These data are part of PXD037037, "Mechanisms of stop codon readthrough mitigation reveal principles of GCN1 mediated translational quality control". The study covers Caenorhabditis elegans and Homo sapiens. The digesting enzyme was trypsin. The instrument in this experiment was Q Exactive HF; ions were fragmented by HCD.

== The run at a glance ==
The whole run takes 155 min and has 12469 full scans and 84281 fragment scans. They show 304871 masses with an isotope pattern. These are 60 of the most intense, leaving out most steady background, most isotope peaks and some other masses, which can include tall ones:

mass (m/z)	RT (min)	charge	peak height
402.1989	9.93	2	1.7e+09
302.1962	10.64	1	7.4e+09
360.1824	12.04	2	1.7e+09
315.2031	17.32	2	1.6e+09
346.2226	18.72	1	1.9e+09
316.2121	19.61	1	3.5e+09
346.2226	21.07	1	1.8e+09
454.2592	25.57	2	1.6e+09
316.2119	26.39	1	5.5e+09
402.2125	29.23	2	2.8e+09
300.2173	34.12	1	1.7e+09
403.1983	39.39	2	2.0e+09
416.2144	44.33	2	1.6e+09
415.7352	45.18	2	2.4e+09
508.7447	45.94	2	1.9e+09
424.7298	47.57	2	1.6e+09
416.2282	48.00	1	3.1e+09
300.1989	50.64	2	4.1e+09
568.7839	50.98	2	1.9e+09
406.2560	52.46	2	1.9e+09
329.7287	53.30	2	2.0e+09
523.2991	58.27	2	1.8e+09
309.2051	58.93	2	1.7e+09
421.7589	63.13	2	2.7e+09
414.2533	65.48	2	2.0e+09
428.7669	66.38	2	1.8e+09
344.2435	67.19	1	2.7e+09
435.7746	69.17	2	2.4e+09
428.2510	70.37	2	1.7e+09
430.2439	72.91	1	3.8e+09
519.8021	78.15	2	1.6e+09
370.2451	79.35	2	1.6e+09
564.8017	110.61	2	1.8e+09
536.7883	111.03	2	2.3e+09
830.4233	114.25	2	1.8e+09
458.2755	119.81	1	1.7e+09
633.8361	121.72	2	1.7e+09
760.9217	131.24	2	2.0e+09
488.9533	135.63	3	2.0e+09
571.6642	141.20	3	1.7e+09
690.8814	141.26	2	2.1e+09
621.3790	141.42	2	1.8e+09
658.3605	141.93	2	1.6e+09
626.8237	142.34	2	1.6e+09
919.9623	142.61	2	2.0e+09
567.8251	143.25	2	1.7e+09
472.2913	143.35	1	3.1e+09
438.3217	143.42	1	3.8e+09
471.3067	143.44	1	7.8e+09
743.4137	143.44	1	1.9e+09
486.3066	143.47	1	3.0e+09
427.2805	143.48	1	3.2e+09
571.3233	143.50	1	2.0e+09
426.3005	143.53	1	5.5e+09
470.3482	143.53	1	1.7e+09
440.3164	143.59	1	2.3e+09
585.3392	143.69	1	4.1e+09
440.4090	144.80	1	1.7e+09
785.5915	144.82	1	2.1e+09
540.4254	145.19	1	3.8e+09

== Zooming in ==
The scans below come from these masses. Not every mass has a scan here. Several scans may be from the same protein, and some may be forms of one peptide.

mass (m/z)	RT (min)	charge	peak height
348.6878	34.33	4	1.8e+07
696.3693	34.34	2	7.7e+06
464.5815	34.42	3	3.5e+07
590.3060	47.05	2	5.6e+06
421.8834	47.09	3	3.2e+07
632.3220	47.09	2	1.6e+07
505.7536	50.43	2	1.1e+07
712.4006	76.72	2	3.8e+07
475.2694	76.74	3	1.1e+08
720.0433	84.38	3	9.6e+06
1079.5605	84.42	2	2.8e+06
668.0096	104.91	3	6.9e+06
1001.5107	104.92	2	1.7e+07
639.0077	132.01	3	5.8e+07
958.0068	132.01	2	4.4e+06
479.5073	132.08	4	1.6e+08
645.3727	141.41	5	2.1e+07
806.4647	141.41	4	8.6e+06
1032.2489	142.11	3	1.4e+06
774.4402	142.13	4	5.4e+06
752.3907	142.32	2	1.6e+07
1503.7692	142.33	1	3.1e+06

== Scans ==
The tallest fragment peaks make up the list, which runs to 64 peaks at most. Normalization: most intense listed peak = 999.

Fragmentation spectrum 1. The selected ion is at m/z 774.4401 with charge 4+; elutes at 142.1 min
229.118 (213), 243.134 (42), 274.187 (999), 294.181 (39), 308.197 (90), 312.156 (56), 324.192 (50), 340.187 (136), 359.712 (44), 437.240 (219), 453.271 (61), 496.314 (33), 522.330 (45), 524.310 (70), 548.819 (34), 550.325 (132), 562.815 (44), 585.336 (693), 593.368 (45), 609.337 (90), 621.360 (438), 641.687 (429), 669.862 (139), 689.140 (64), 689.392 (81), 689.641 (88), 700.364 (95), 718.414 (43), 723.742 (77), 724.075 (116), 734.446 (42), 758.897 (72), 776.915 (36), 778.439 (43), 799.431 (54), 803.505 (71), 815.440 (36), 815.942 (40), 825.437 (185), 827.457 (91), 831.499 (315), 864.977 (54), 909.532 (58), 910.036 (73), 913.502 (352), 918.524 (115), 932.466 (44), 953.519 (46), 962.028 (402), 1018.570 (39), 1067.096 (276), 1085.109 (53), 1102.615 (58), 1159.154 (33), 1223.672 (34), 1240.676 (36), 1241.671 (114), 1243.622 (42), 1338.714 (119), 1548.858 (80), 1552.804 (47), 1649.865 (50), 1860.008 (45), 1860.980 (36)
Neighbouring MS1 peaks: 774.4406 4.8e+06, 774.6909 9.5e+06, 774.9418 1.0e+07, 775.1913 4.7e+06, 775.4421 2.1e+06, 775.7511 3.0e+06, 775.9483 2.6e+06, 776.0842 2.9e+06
Interpreted peaks:
  274.19 y2 +VR
  585.34 y5 +PVD
  700.36 y6 +D
  799.43 y7 +V
  758.90 y13 2+
  815.44 y14 2+ +L
  864.98 y15 2+ +V
  913.50 y16 2+ +P
  609.34 y16 3+
  962.03 y17 2+ +P
  641.69 y17 3+
  1018.57 y18 2+ +L
  1067.10 y19 2+ +P
  1102.62 y20 2+ +A
  1159.15 y21 2+ +L
  1223.67 y22 2+ +E
  918.52 y25 3+ +PPL
  689.14 y25 4+
  229.12 b2 +EV
  778.44 b7
  953.52 y17-NH3 2+
  324.19 b3-H2O
  243.13 int. LE
  294.18 int. PPV
  308.20 int. LPP
  312.16 int. VDP
  340.19 int. PLE
  437.24 int. PPLE
  453.27 int. PLEL
  524.31 int. PLELA
  550.33 int. PPLEL
  621.36 int. PPLELA
  689.39 y25 4+ isotope
  689.64 y25 4+ 2nd isotope
  815.94 y14 2+ isotope
Sequence: EVLPPLELAPLPPVLPREPTHVDPVDVR
Posterior probability: 99%
Next best: none close
From: MICOS complex subunit MIC60-1 (immt-1, Q22505)

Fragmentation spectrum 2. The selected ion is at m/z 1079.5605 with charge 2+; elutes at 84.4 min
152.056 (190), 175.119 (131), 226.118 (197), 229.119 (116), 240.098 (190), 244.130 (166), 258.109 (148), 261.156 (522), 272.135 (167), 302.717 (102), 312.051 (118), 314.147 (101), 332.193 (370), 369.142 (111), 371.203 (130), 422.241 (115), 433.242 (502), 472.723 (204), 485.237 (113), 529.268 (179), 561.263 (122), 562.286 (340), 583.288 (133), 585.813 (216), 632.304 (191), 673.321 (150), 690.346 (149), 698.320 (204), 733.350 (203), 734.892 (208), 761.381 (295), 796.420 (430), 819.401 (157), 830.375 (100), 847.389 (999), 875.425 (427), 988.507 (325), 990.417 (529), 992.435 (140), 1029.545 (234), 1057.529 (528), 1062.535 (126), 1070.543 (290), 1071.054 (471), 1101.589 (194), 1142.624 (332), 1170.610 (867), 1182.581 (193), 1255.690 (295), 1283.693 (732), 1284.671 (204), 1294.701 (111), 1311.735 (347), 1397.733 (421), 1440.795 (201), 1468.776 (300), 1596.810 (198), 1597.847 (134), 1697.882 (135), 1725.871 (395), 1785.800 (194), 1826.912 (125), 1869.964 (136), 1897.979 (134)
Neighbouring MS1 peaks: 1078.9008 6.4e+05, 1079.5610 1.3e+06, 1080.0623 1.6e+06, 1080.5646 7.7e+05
Interpreted peaks:
  261.16 y2 +NK
  332.19 y3 +A
  433.24 y4 +T
  562.29 y5 +E
  690.35 y6 +Q
  761.38 y7 +A
  875.43 y8 +N
  988.51 y9 +L
  1101.59 y10 +L
  1311.74 y12 +PL
  1597.85 y15 +ATN
  272.14 b2 +RD
  561.26 b5 +STT
  632.30 b6 +A
  733.35 b7 +T
  847.39 b8 +N
  1057.53 b10 +PL
  529.27 b10 2+
  1170.61 b11 +L
  585.81 b11 2+
  1283.69 b12 +L
  1397.73 b13 +N
  1468.78 b14 +A
  734.89 b14 2+
  1725.87 b16 +QE
  1826.91 b17 +T
  1897.98 b18 +A
  244.13 y2-NH3
  673.32 y6-NH3
  1294.70 y12-NH3
  1869.96 y18-NH3
  830.38 b8-NH3
  819.40 a8
  1142.62 a11
  1697.88 a16
  1070.54 precursor-H2O 2+
  1071.05 precursor-NH3 2+
  240.10 int. QE-H2O
  258.11 int. QE
  314.15 int. NAQ
Sequence: RDSTTATNPLLLNAQETANK
Posterior probability: 99%
Next best: none close
From: MICOS complex subunit MIC60-1 (immt-1, Q22505)

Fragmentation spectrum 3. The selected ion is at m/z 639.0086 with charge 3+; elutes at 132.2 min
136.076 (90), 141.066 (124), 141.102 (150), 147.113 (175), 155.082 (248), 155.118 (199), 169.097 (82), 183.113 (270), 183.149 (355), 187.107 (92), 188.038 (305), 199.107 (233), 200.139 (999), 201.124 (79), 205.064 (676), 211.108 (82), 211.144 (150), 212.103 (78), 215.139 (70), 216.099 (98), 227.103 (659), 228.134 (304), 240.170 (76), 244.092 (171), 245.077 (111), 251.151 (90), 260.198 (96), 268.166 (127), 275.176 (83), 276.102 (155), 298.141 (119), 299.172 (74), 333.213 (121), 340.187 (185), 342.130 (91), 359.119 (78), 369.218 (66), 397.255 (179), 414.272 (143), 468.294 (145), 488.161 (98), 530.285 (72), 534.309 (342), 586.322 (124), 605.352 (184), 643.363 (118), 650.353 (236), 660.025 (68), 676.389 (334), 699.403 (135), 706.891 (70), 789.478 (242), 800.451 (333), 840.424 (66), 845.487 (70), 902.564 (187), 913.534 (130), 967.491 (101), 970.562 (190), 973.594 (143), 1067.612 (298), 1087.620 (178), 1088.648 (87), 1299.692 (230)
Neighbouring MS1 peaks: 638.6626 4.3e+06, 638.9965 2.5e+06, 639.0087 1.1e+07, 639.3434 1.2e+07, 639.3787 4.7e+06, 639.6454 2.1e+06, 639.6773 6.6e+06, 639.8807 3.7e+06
Interpreted peaks:
  147.11 y1 +K
  260.20 y2 +L
  397.26 y3 +H
  468.29 y4 +A
  605.35 y5 +H
  676.39 y6 +A
  789.48 y7 +I
  902.56 y8 +L
  973.59 y9 +A
  228.13 b2 +NL
  211.11 b2-NH3
  200.14 a2
  299.17 int. LNA
  359.12 int. NED
  488.16 int. NEDE
Sequence: NLNEDELNALIAHAHLK
Posterior probability: 99%
Next best: none close
From: MICOS complex subunit MIC60-1 (immt-1, Q22505)

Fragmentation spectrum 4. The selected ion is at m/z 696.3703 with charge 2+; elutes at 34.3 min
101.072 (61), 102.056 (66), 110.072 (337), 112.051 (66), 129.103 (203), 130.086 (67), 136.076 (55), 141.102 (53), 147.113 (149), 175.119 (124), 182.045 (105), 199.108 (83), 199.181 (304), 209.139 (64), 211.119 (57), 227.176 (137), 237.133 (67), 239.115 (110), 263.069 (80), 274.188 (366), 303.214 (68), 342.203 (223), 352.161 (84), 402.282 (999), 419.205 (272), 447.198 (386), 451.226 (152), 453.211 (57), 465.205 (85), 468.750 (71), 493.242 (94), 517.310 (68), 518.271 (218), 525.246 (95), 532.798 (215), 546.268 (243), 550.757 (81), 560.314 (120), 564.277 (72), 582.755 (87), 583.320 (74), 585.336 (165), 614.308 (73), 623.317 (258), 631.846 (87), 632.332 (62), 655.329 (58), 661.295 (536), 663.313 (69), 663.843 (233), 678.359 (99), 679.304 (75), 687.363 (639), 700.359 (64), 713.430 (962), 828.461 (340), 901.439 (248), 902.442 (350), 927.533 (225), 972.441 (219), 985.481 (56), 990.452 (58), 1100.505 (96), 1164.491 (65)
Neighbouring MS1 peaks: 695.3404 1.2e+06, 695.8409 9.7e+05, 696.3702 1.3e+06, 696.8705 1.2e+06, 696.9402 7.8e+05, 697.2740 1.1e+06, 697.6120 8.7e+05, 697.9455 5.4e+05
Interpreted peaks:
  147.11 y1 +K
  303.21 y2 +R
  402.28 y3 +V
  517.31 y4 +D
  713.43 y6 +PV
  828.46 y7 +D
  927.53 y8 +V
  532.80 y9 2+ +H
  583.32 y10 2+ +T
  631.85 y11 2+ +P
  465.21 b4
  564.28 b5 +V
  679.30 b6 +D
  990.45 b9 +PVD
  623.32 b11 2+ +VR
  129.10 y1-H2O
  130.09 y1-NH3
  447.20 b4-H2O
  546.27 b5-H2O
  661.30 b6-H2O
  972.44 b9-H2O
  614.31 b11-H2O 2+
  102.06 a1
  199.11 a2
  687.36 precursor-H2O 2+
  209.14 int. HV-CO
  211.12 int. TH-CO
  237.13 int. HV
  239.12 int. TH
  352.16 int. HVD
  453.21 int. THVD
  110.07 immonium H
Sequence: EPTHVDPVDVRK
Posterior probability: 99%
Next best: none close
From: MICOS complex subunit MIC60-1 (immt-1, Q22505)

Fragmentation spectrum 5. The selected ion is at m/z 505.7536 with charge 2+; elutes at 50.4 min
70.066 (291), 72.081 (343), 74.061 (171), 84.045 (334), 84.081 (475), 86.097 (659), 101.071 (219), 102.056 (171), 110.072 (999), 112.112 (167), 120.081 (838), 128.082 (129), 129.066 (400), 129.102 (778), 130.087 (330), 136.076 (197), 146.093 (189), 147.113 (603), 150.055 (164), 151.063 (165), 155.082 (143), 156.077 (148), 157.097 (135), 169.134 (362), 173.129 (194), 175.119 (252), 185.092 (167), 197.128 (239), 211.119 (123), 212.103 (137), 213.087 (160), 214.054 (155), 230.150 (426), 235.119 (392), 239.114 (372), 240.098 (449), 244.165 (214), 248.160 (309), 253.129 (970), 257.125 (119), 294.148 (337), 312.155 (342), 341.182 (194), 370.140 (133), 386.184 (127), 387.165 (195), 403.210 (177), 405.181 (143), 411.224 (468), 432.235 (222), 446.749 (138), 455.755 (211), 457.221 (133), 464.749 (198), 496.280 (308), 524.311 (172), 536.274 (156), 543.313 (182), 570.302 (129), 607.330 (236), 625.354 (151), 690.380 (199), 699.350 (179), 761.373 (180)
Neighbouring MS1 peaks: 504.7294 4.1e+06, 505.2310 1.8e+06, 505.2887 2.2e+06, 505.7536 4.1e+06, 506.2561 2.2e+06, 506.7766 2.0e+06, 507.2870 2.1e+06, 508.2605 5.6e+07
Interpreted peaks:
  147.11 y1 +K
  294.15 y2 +M[Oxidation]
  536.27 y4 +LE
  257.13 b2 +QQ
  129.10 y1-H2O
  130.09 y1-NH3
  230.15 y2-CH4SO
  405.18 y3-H2O
  543.31 y5-CH4SO
  690.38 y6-CH4SO
  239.11 b2-H2O
  240.10 b2-NH3
  386.18 b3-H2O
  387.17 b3-NH3
  457.22 b4-H2O
  570.30 b5-H2O
  699.35 b6-H2O
  101.07 a1
  84.05 immonium E-H2O
  84.08 immonium K-NH3
  86.10 immonium L/I
  102.06 immonium E
  120.08 immonium F
Sequence: QQFALEM[Oxidation]K
Posterior probability: 98%
Next best: none close
From: MICOS complex subunit MIC60-1 (immt-1, Q22505)

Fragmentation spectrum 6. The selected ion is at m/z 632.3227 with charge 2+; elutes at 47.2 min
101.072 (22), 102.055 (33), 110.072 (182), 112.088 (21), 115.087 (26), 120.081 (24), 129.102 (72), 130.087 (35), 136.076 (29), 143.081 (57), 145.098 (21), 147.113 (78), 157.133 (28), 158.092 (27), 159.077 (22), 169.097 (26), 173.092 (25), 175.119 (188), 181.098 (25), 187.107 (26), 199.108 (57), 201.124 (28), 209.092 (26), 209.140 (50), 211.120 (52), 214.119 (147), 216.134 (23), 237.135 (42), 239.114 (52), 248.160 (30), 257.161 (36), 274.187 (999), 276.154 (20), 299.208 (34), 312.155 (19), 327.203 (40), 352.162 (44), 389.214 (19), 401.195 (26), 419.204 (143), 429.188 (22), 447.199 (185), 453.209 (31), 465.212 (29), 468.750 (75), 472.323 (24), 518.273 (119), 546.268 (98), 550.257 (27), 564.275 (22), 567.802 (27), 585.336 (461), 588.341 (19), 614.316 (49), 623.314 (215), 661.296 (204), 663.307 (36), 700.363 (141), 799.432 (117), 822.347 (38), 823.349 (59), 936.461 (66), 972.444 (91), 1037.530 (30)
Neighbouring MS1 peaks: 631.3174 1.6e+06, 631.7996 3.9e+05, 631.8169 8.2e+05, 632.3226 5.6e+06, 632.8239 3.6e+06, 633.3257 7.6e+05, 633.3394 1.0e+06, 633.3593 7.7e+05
Against scan 4, the neutral mass is about 128.10 Da lighter. Recurring here: that scan's b4 and b5. Moved by the same mass: scan 4's y2 to 175.12 (y1 here), y3 to 274.19 (y2 here), y4 to 389.21 (y3 here), y6 to 585.34 (y5 here), y7 to 700.36 (y6 here).
Interpreted peaks:
  175.12 y1 +R
  274.19 y2 +V
  389.21 y3 +D
  585.34 y5 +PV
  700.36 y6 +D
  799.43 y7 +V
  468.75 y8 2+ +H
  1037.53 y9 +T
  567.80 y10 2+ +P
  465.21 b4
  564.28 b5 +V
  158.09 y1-NH3
  257.16 y2-NH3
  209.09 b2-H2O
  447.20 b4-H2O
  546.27 b5-H2O
  661.30 b6-H2O
  972.44 b9-H2O
  102.06 a1
  199.11 a2
  623.31 precursor-H2O 2+
  209.14 int. HV-CO
  211.12 int. TH-CO
  237.14 int. HV
  239.11 int. TH
  312.16 int. VDP
  352.16 int. HVD
  453.21 int. THVD
  110.07 immonium H
  112.09 immonium R-NH3
Sequence: EPTHVDPVDVR
Posterior probability: 99%
Next best: none close
From: MICOS complex subunit MIC60-1 (immt-1, Q22505)

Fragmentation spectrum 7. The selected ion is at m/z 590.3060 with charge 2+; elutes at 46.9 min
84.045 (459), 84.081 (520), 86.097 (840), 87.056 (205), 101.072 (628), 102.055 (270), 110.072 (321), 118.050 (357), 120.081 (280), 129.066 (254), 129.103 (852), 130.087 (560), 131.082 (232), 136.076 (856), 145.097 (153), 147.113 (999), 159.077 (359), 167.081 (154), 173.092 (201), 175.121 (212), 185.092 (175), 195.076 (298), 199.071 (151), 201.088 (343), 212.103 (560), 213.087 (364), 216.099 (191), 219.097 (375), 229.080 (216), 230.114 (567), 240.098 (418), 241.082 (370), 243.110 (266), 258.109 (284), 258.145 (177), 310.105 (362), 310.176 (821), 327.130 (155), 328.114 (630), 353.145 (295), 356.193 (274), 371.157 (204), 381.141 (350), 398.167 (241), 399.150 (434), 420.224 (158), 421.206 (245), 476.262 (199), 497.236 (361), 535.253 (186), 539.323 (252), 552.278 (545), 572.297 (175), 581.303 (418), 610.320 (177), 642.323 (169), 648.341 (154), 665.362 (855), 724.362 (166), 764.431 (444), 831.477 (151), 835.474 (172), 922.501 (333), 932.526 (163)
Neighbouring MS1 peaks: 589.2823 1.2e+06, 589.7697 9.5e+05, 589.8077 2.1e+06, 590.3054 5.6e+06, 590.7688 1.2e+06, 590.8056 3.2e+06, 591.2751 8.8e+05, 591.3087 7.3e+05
Interpreted peaks:
  147.11 y1 +K
  310.18 y2 +Y
  552.28 y4 +NQ
  665.36 y5 +L
  764.43 y6 +V
  835.47 y7 +A
  922.50 y8 +S
  258.11 b2 +QE
  129.10 y1-H2O
  130.09 y1-NH3
  420.22 y3-H2O
  421.21 y3-NH3
  535.25 y4-NH3
  648.34 y5-NH3
  240.10 b2-H2O
  241.08 b2-NH3
  327.13 b3-H2O
  328.11 b3-NH3
  398.17 b4-H2O
  399.15 b4-NH3
  497.24 b5-H2O
  610.32 b6-H2O
  724.36 b7-H2O
  101.07 a1
  230.11 a2
  581.30 precursor-H2O 2+
  131.08 int. SA-CO
  159.08 int. SA
  243.11 int. NQ
  258.15 int. SAV
  356.19 int. LNQ
  84.05 immonium E-H2O
  84.08 immonium K-NH3
  86.10 immonium L/I
  87.06 immonium N
  102.06 immonium E
  136.08 immonium Y
Sequence: QESAVLNQYK
Posterior probability: 99%
Next best: none close
From: MICOS complex subunit MIC60-1 (immt-1, Q22505)

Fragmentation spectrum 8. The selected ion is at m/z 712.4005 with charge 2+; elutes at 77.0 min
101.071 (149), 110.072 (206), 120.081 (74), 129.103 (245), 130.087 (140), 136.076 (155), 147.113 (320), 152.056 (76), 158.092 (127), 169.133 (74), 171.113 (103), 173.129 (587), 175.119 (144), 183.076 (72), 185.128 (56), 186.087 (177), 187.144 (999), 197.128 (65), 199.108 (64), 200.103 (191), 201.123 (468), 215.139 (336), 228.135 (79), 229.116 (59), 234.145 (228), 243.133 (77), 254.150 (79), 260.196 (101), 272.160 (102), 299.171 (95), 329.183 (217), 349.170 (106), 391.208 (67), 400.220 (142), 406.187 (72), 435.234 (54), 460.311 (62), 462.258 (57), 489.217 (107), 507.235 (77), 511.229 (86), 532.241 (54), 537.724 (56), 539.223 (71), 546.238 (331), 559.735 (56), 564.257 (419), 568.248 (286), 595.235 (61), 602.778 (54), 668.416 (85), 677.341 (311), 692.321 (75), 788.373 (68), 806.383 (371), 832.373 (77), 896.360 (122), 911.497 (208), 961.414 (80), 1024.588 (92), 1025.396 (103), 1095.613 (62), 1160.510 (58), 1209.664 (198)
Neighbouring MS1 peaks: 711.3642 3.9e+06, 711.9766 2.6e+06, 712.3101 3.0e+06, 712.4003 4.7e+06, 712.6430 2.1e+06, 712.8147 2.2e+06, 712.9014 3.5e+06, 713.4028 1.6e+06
Interpreted peaks:
  147.11 y1 +K
  260.20 y2 +L
  460.31 y4 +SI
  668.42 y6 +HA
  911.50 y8 +NE
  1024.59 y9 +I
  1095.61 y10 +A
  1209.66 y11 +N
  215.14 b2 +TI
  329.18 b3 +N
  400.22 b4 +A
  129.10 y1-H2O
  130.09 y1-NH3
  197.13 b2-H2O
  187.14 a2
  254.15 int. ASI-H2O
  272.16 int. ASI
  299.17 int. INA
  110.07 immonium H
Sequence: TINAINEHASILK
Posterior probability: 99%
Next best: none close
From: MICOS complex subunit MIC60-1 (immt-1, Q22505)

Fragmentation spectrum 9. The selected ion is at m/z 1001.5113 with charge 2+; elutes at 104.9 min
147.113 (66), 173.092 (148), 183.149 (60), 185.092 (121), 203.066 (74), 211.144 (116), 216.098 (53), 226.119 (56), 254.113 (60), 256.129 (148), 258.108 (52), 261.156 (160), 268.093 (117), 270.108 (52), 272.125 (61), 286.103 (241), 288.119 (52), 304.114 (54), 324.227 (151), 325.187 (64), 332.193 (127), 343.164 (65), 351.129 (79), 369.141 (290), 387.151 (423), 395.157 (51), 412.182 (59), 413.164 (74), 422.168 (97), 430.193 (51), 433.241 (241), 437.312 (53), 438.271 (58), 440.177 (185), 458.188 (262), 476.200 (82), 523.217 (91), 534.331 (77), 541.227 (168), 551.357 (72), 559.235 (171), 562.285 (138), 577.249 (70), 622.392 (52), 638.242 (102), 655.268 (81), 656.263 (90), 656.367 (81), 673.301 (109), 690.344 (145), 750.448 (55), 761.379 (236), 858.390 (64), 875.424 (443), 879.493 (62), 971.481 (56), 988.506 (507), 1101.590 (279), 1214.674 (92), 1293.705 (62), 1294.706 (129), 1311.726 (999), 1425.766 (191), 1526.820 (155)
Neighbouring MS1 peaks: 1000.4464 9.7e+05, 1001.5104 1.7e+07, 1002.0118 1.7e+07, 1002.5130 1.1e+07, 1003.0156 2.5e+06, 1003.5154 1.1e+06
Relative to scan 2, the neutral mass is about 156.10 Da lighter. Shared peaks include scan 2's y4, y5, y6, y7, y8, y9, y10 and y12. Moved by the same mass: that scan's b6 to 476.20 (b5 here), b7 to 577.25 (b6 here).
Interpreted peaks:
  147.11 y1 +K
  261.16 y2 +N
  332.19 y3 +A
  433.24 y4 +T
  562.29 y5 +E
  690.34 y6 +Q
  761.38 y7 +A
  875.42 y8 +N
  988.51 y9 +L
  1101.59 y10 +L
  1214.67 y11 +L
  1311.73 y12 +P
  656.37 y12 2+
  1425.77 y13 +N
  1526.82 y14 +T
  203.07 b2 +DS
  304.11 b3 +T
  476.20 b5 +TA
  577.25 b6 +T
  858.39 y8-NH3
  971.48 y9-NH3
  1294.71 y12-NH3
  286.10 b3-H2O
  387.15 b4-H2O
  458.19 b5-H2O
  559.24 b6-H2O
  173.09 int. TA
  183.15 int. PL-CO
  211.14 int. PL
  216.10 int. TN
  258.11 int. QE
  324.23 int. PLL
  325.19 int. NPL
  430.19 int. AQET
  437.31 int. PLLL
  438.27 int. NPLL
  551.36 int. PLLLN
  622.39 int. PLLLNA
Sequence: DSTTATNPLLLNAQETANK
Posterior probability: 99%
Next best: none close
From: MICOS complex subunit MIC60-1 (immt-1, Q22505)

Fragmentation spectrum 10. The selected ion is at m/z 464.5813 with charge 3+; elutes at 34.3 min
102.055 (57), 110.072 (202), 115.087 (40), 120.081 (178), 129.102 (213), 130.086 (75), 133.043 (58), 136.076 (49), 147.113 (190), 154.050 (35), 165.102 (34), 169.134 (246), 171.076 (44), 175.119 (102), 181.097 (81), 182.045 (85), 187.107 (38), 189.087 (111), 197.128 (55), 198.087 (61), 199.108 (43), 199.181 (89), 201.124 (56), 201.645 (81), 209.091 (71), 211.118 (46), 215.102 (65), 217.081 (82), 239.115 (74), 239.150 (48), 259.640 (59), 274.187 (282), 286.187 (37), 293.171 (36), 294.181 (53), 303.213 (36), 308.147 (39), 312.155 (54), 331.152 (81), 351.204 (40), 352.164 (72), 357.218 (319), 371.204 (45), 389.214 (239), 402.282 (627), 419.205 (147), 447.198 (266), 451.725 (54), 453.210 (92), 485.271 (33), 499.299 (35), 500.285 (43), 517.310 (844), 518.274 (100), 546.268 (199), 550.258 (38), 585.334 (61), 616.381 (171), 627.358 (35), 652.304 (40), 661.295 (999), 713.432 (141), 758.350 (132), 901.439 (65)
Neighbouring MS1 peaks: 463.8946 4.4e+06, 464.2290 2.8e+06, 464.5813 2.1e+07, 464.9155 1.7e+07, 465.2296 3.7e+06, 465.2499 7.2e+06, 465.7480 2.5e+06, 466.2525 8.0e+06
The same neutral mass as scan 4, in a different charge state and at about the same time. Recurring here: scan 4's y1, y2, y3, y4 and y6.
Interpreted peaks:
  147.11 y1 +K
  303.21 y2 +R
  402.28 y3 +V
  201.65 y3 2+
  517.31 y4 +D
  616.38 y5 +V
  713.43 y6 +P
  357.22 y6 2+
  389.21 y10 3+
  129.10 y1-H2O
  130.09 y1-NH3
  286.19 y2-NH3
  499.30 y4-H2O
  500.29 y4-NH3
  209.09 b2-H2O
  447.20 b4-H2O
  546.27 b5-H2O
  661.30 b6-H2O
  331.15 b6-H2O 2+
  758.35 b7-H2O
  102.06 a1
  199.11 a2
  169.13 int. PV-CO
  187.11 int. VD-CO
  197.13 int. PV
  211.12 int. TH-CO
  215.10 int. VD
  239.12 int. TH
  312.16 int. VDP
  352.16 int. HVD
  371.20 int. DVR
  453.21 int. THVD
  550.26 int. PTHVD
  110.07 immonium H
Sequence: EPTHVDPVDVRK
Posterior probability: 99%
Next best: none close
From: MICOS complex subunit MIC60-1 (immt-1, Q22505)

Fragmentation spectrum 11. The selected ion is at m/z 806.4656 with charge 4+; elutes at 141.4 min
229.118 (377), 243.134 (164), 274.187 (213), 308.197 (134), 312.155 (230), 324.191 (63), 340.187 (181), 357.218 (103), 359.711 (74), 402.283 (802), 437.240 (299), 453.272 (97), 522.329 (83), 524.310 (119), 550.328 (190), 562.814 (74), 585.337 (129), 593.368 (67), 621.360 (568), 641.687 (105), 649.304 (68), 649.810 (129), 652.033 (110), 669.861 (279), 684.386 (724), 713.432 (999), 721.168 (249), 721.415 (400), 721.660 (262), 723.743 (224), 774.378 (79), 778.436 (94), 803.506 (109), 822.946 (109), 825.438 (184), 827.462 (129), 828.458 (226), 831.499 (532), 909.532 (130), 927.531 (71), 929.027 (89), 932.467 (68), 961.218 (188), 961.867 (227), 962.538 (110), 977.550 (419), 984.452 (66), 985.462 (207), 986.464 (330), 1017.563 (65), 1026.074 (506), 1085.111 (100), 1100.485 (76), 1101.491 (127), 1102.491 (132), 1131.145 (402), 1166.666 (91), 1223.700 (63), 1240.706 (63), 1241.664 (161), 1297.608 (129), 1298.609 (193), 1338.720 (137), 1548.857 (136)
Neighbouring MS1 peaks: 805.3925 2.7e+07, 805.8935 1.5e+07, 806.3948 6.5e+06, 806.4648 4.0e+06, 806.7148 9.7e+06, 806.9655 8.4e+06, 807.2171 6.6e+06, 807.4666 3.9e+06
Against scan 1, the neutral mass is about 128.10 Da heavier. Recurring here: that scan's b2 and b7. Moved by the same mass, divided by the ion's charge: that scan's y2 to 402.28 (y3 here), y5 to 713.43 (y6 here), y6 to 828.46 (y7 here), y7 to 927.53 (y8 here), y13 2+ to 822.95 (y14 2+ here).
Interpreted peaks:
  402.28 y3 +VRK
  713.43 y6 +PVD
  357.22 y6 2+
  828.46 y7 +D
  927.53 y8 +V
  822.95 y14 2+
  929.03 y16 2+ +VL
  977.55 y17 2+ +P
  652.03 y17 3+
  1026.07 y18 2+ +P
  684.39 y18 3+
  1131.15 y20 2+ +PL
  1166.67 y21 2+ +A
  961.22 y26 3+
  721.17 y26 4+
  229.12 b2 +EV
  778.44 b7
  1017.56 y18-NH3 2+
  324.19 b3-H2O
  243.13 int. LE
  308.20 int. LPP
  312.16 int. VDP
  340.19 int. PLE
  437.24 int. PPLE
  453.27 int. PLEL
  524.31 int. PLELA
  550.33 int. PPLEL
  621.36 int. PPLELA
  721.42 y26 4+ isotope
  721.66 y26 4+ 2nd isotope
Sequence: EVLPPLELAPLPPVLPREPTHVDPVDVRK
Posterior probability: 90%
Next best: none close
From: MICOS complex subunit MIC60-1 (immt-1, Q22505)

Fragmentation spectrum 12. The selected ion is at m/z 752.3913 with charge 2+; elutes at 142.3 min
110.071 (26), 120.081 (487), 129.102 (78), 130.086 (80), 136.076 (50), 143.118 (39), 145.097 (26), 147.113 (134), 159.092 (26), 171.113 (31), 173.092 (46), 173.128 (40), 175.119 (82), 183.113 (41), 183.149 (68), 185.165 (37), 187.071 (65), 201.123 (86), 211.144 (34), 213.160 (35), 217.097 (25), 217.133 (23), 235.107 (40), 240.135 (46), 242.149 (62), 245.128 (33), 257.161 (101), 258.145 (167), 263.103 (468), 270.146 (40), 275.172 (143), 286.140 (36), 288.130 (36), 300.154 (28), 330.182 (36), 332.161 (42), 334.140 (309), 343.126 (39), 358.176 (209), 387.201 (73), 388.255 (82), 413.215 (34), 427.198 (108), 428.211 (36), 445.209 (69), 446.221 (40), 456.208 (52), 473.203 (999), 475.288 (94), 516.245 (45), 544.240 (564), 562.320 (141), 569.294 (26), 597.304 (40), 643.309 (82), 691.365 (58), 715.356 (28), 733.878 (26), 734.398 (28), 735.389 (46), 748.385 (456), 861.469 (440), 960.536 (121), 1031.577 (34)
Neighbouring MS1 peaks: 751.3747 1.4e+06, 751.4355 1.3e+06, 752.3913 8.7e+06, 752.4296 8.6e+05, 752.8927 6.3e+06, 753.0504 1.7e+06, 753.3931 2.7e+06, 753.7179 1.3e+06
Interpreted peaks:
  147.11 y1 +K
  275.17 y2 +Q
  388.26 y3 +L
  475.29 y4 +S
  562.32 y5 +S
  691.37 y6 +E
  748.39 y7 +G
  861.47 y8 +L
  960.54 y9 +V
  1031.58 y10 +A
  358.18 b3 +[Gln->pyro-Glu]-QVF
  473.20 b4 +D
  544.24 b5 +A
  643.31 b6 +V
  129.10 y1-H2O
  130.09 y1-NH3
  257.16 y2-H2O
  258.15 y2-NH3
  183.11 a2
  330.18 a3
  445.21 a4
  516.25 a5
  143.12 int. AV-CO
  171.11 int. AV
  173.13 int. SL-CO
  185.17 int. VL-CO
  187.07 int. DA
  201.12 int. SL
  213.16 int. VL
  235.11 int. FD-CO
  242.15 int. LQ
  263.10 int. FD
  286.14 int. DAV
  300.15 int. LGE
  334.14 int. FDA
  120.08 immonium F
Sequence: [Gln->pyro-Glu]-QVFDAVLGESSLQK
Posterior probability: 99%
Next best: none close
From: MICOS complex subunit MIC60-1 (immt-1, Q22505)

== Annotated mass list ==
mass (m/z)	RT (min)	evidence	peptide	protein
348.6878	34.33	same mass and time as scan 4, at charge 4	EPTHVDPVDVRK	immt-1
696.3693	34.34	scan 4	EPTHVDPVDVRK	immt-1
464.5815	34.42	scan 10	EPTHVDPVDVRK	immt-1
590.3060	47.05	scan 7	QESAVLNQYK	immt-1
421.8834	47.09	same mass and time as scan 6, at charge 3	EPTHVDPVDVR	immt-1
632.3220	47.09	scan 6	EPTHVDPVDVR	immt-1
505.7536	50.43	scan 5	QQFALEM[Oxidation]K	immt-1
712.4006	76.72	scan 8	TINAINEHASILK	immt-1
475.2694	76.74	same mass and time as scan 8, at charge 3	TINAINEHASILK	immt-1
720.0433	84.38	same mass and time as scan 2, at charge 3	RDSTTATNPLLLNAQETANK	immt-1
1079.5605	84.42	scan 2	RDSTTATNPLLLNAQETANK	immt-1
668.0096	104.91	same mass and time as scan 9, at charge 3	DSTTATNPLLLNAQETANK	immt-1
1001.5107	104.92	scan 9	DSTTATNPLLLNAQETANK	immt-1
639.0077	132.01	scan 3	NLNEDELNALIAHAHLK	immt-1
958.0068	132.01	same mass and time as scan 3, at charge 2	NLNEDELNALIAHAHLK	immt-1
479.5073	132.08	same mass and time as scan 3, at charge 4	NLNEDELNALIAHAHLK	immt-1
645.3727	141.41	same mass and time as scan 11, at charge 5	EVLPPLELAPLPPVLPREPTHVDPVDVRK	immt-1
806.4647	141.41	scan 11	EVLPPLELAPLPPVLPREPTHVDPVDVRK	immt-1
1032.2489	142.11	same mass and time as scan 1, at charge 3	EVLPPLELAPLPPVLPREPTHVDPVDVR	immt-1
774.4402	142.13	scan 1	EVLPPLELAPLPPVLPREPTHVDPVDVR	immt-1
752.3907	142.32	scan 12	[Gln->pyro-Glu]-QVFDAVLGESSLQK	immt-1
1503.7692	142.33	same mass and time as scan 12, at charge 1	[Gln->pyro-Glu]-QVFDAVLGESSLQK	immt-1

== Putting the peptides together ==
- Scans 1, 2, 3, 4, 5, 6, 7, 8, 9, 10, 11 and 12: 11 peptides of MICOS complex subunit MIC60-1 (immt-1, Q22505). These scans cover residues 80-93, 114-142, 188-200, 251-270, 287-296, 304-311 and 325-341 of its 679 residues.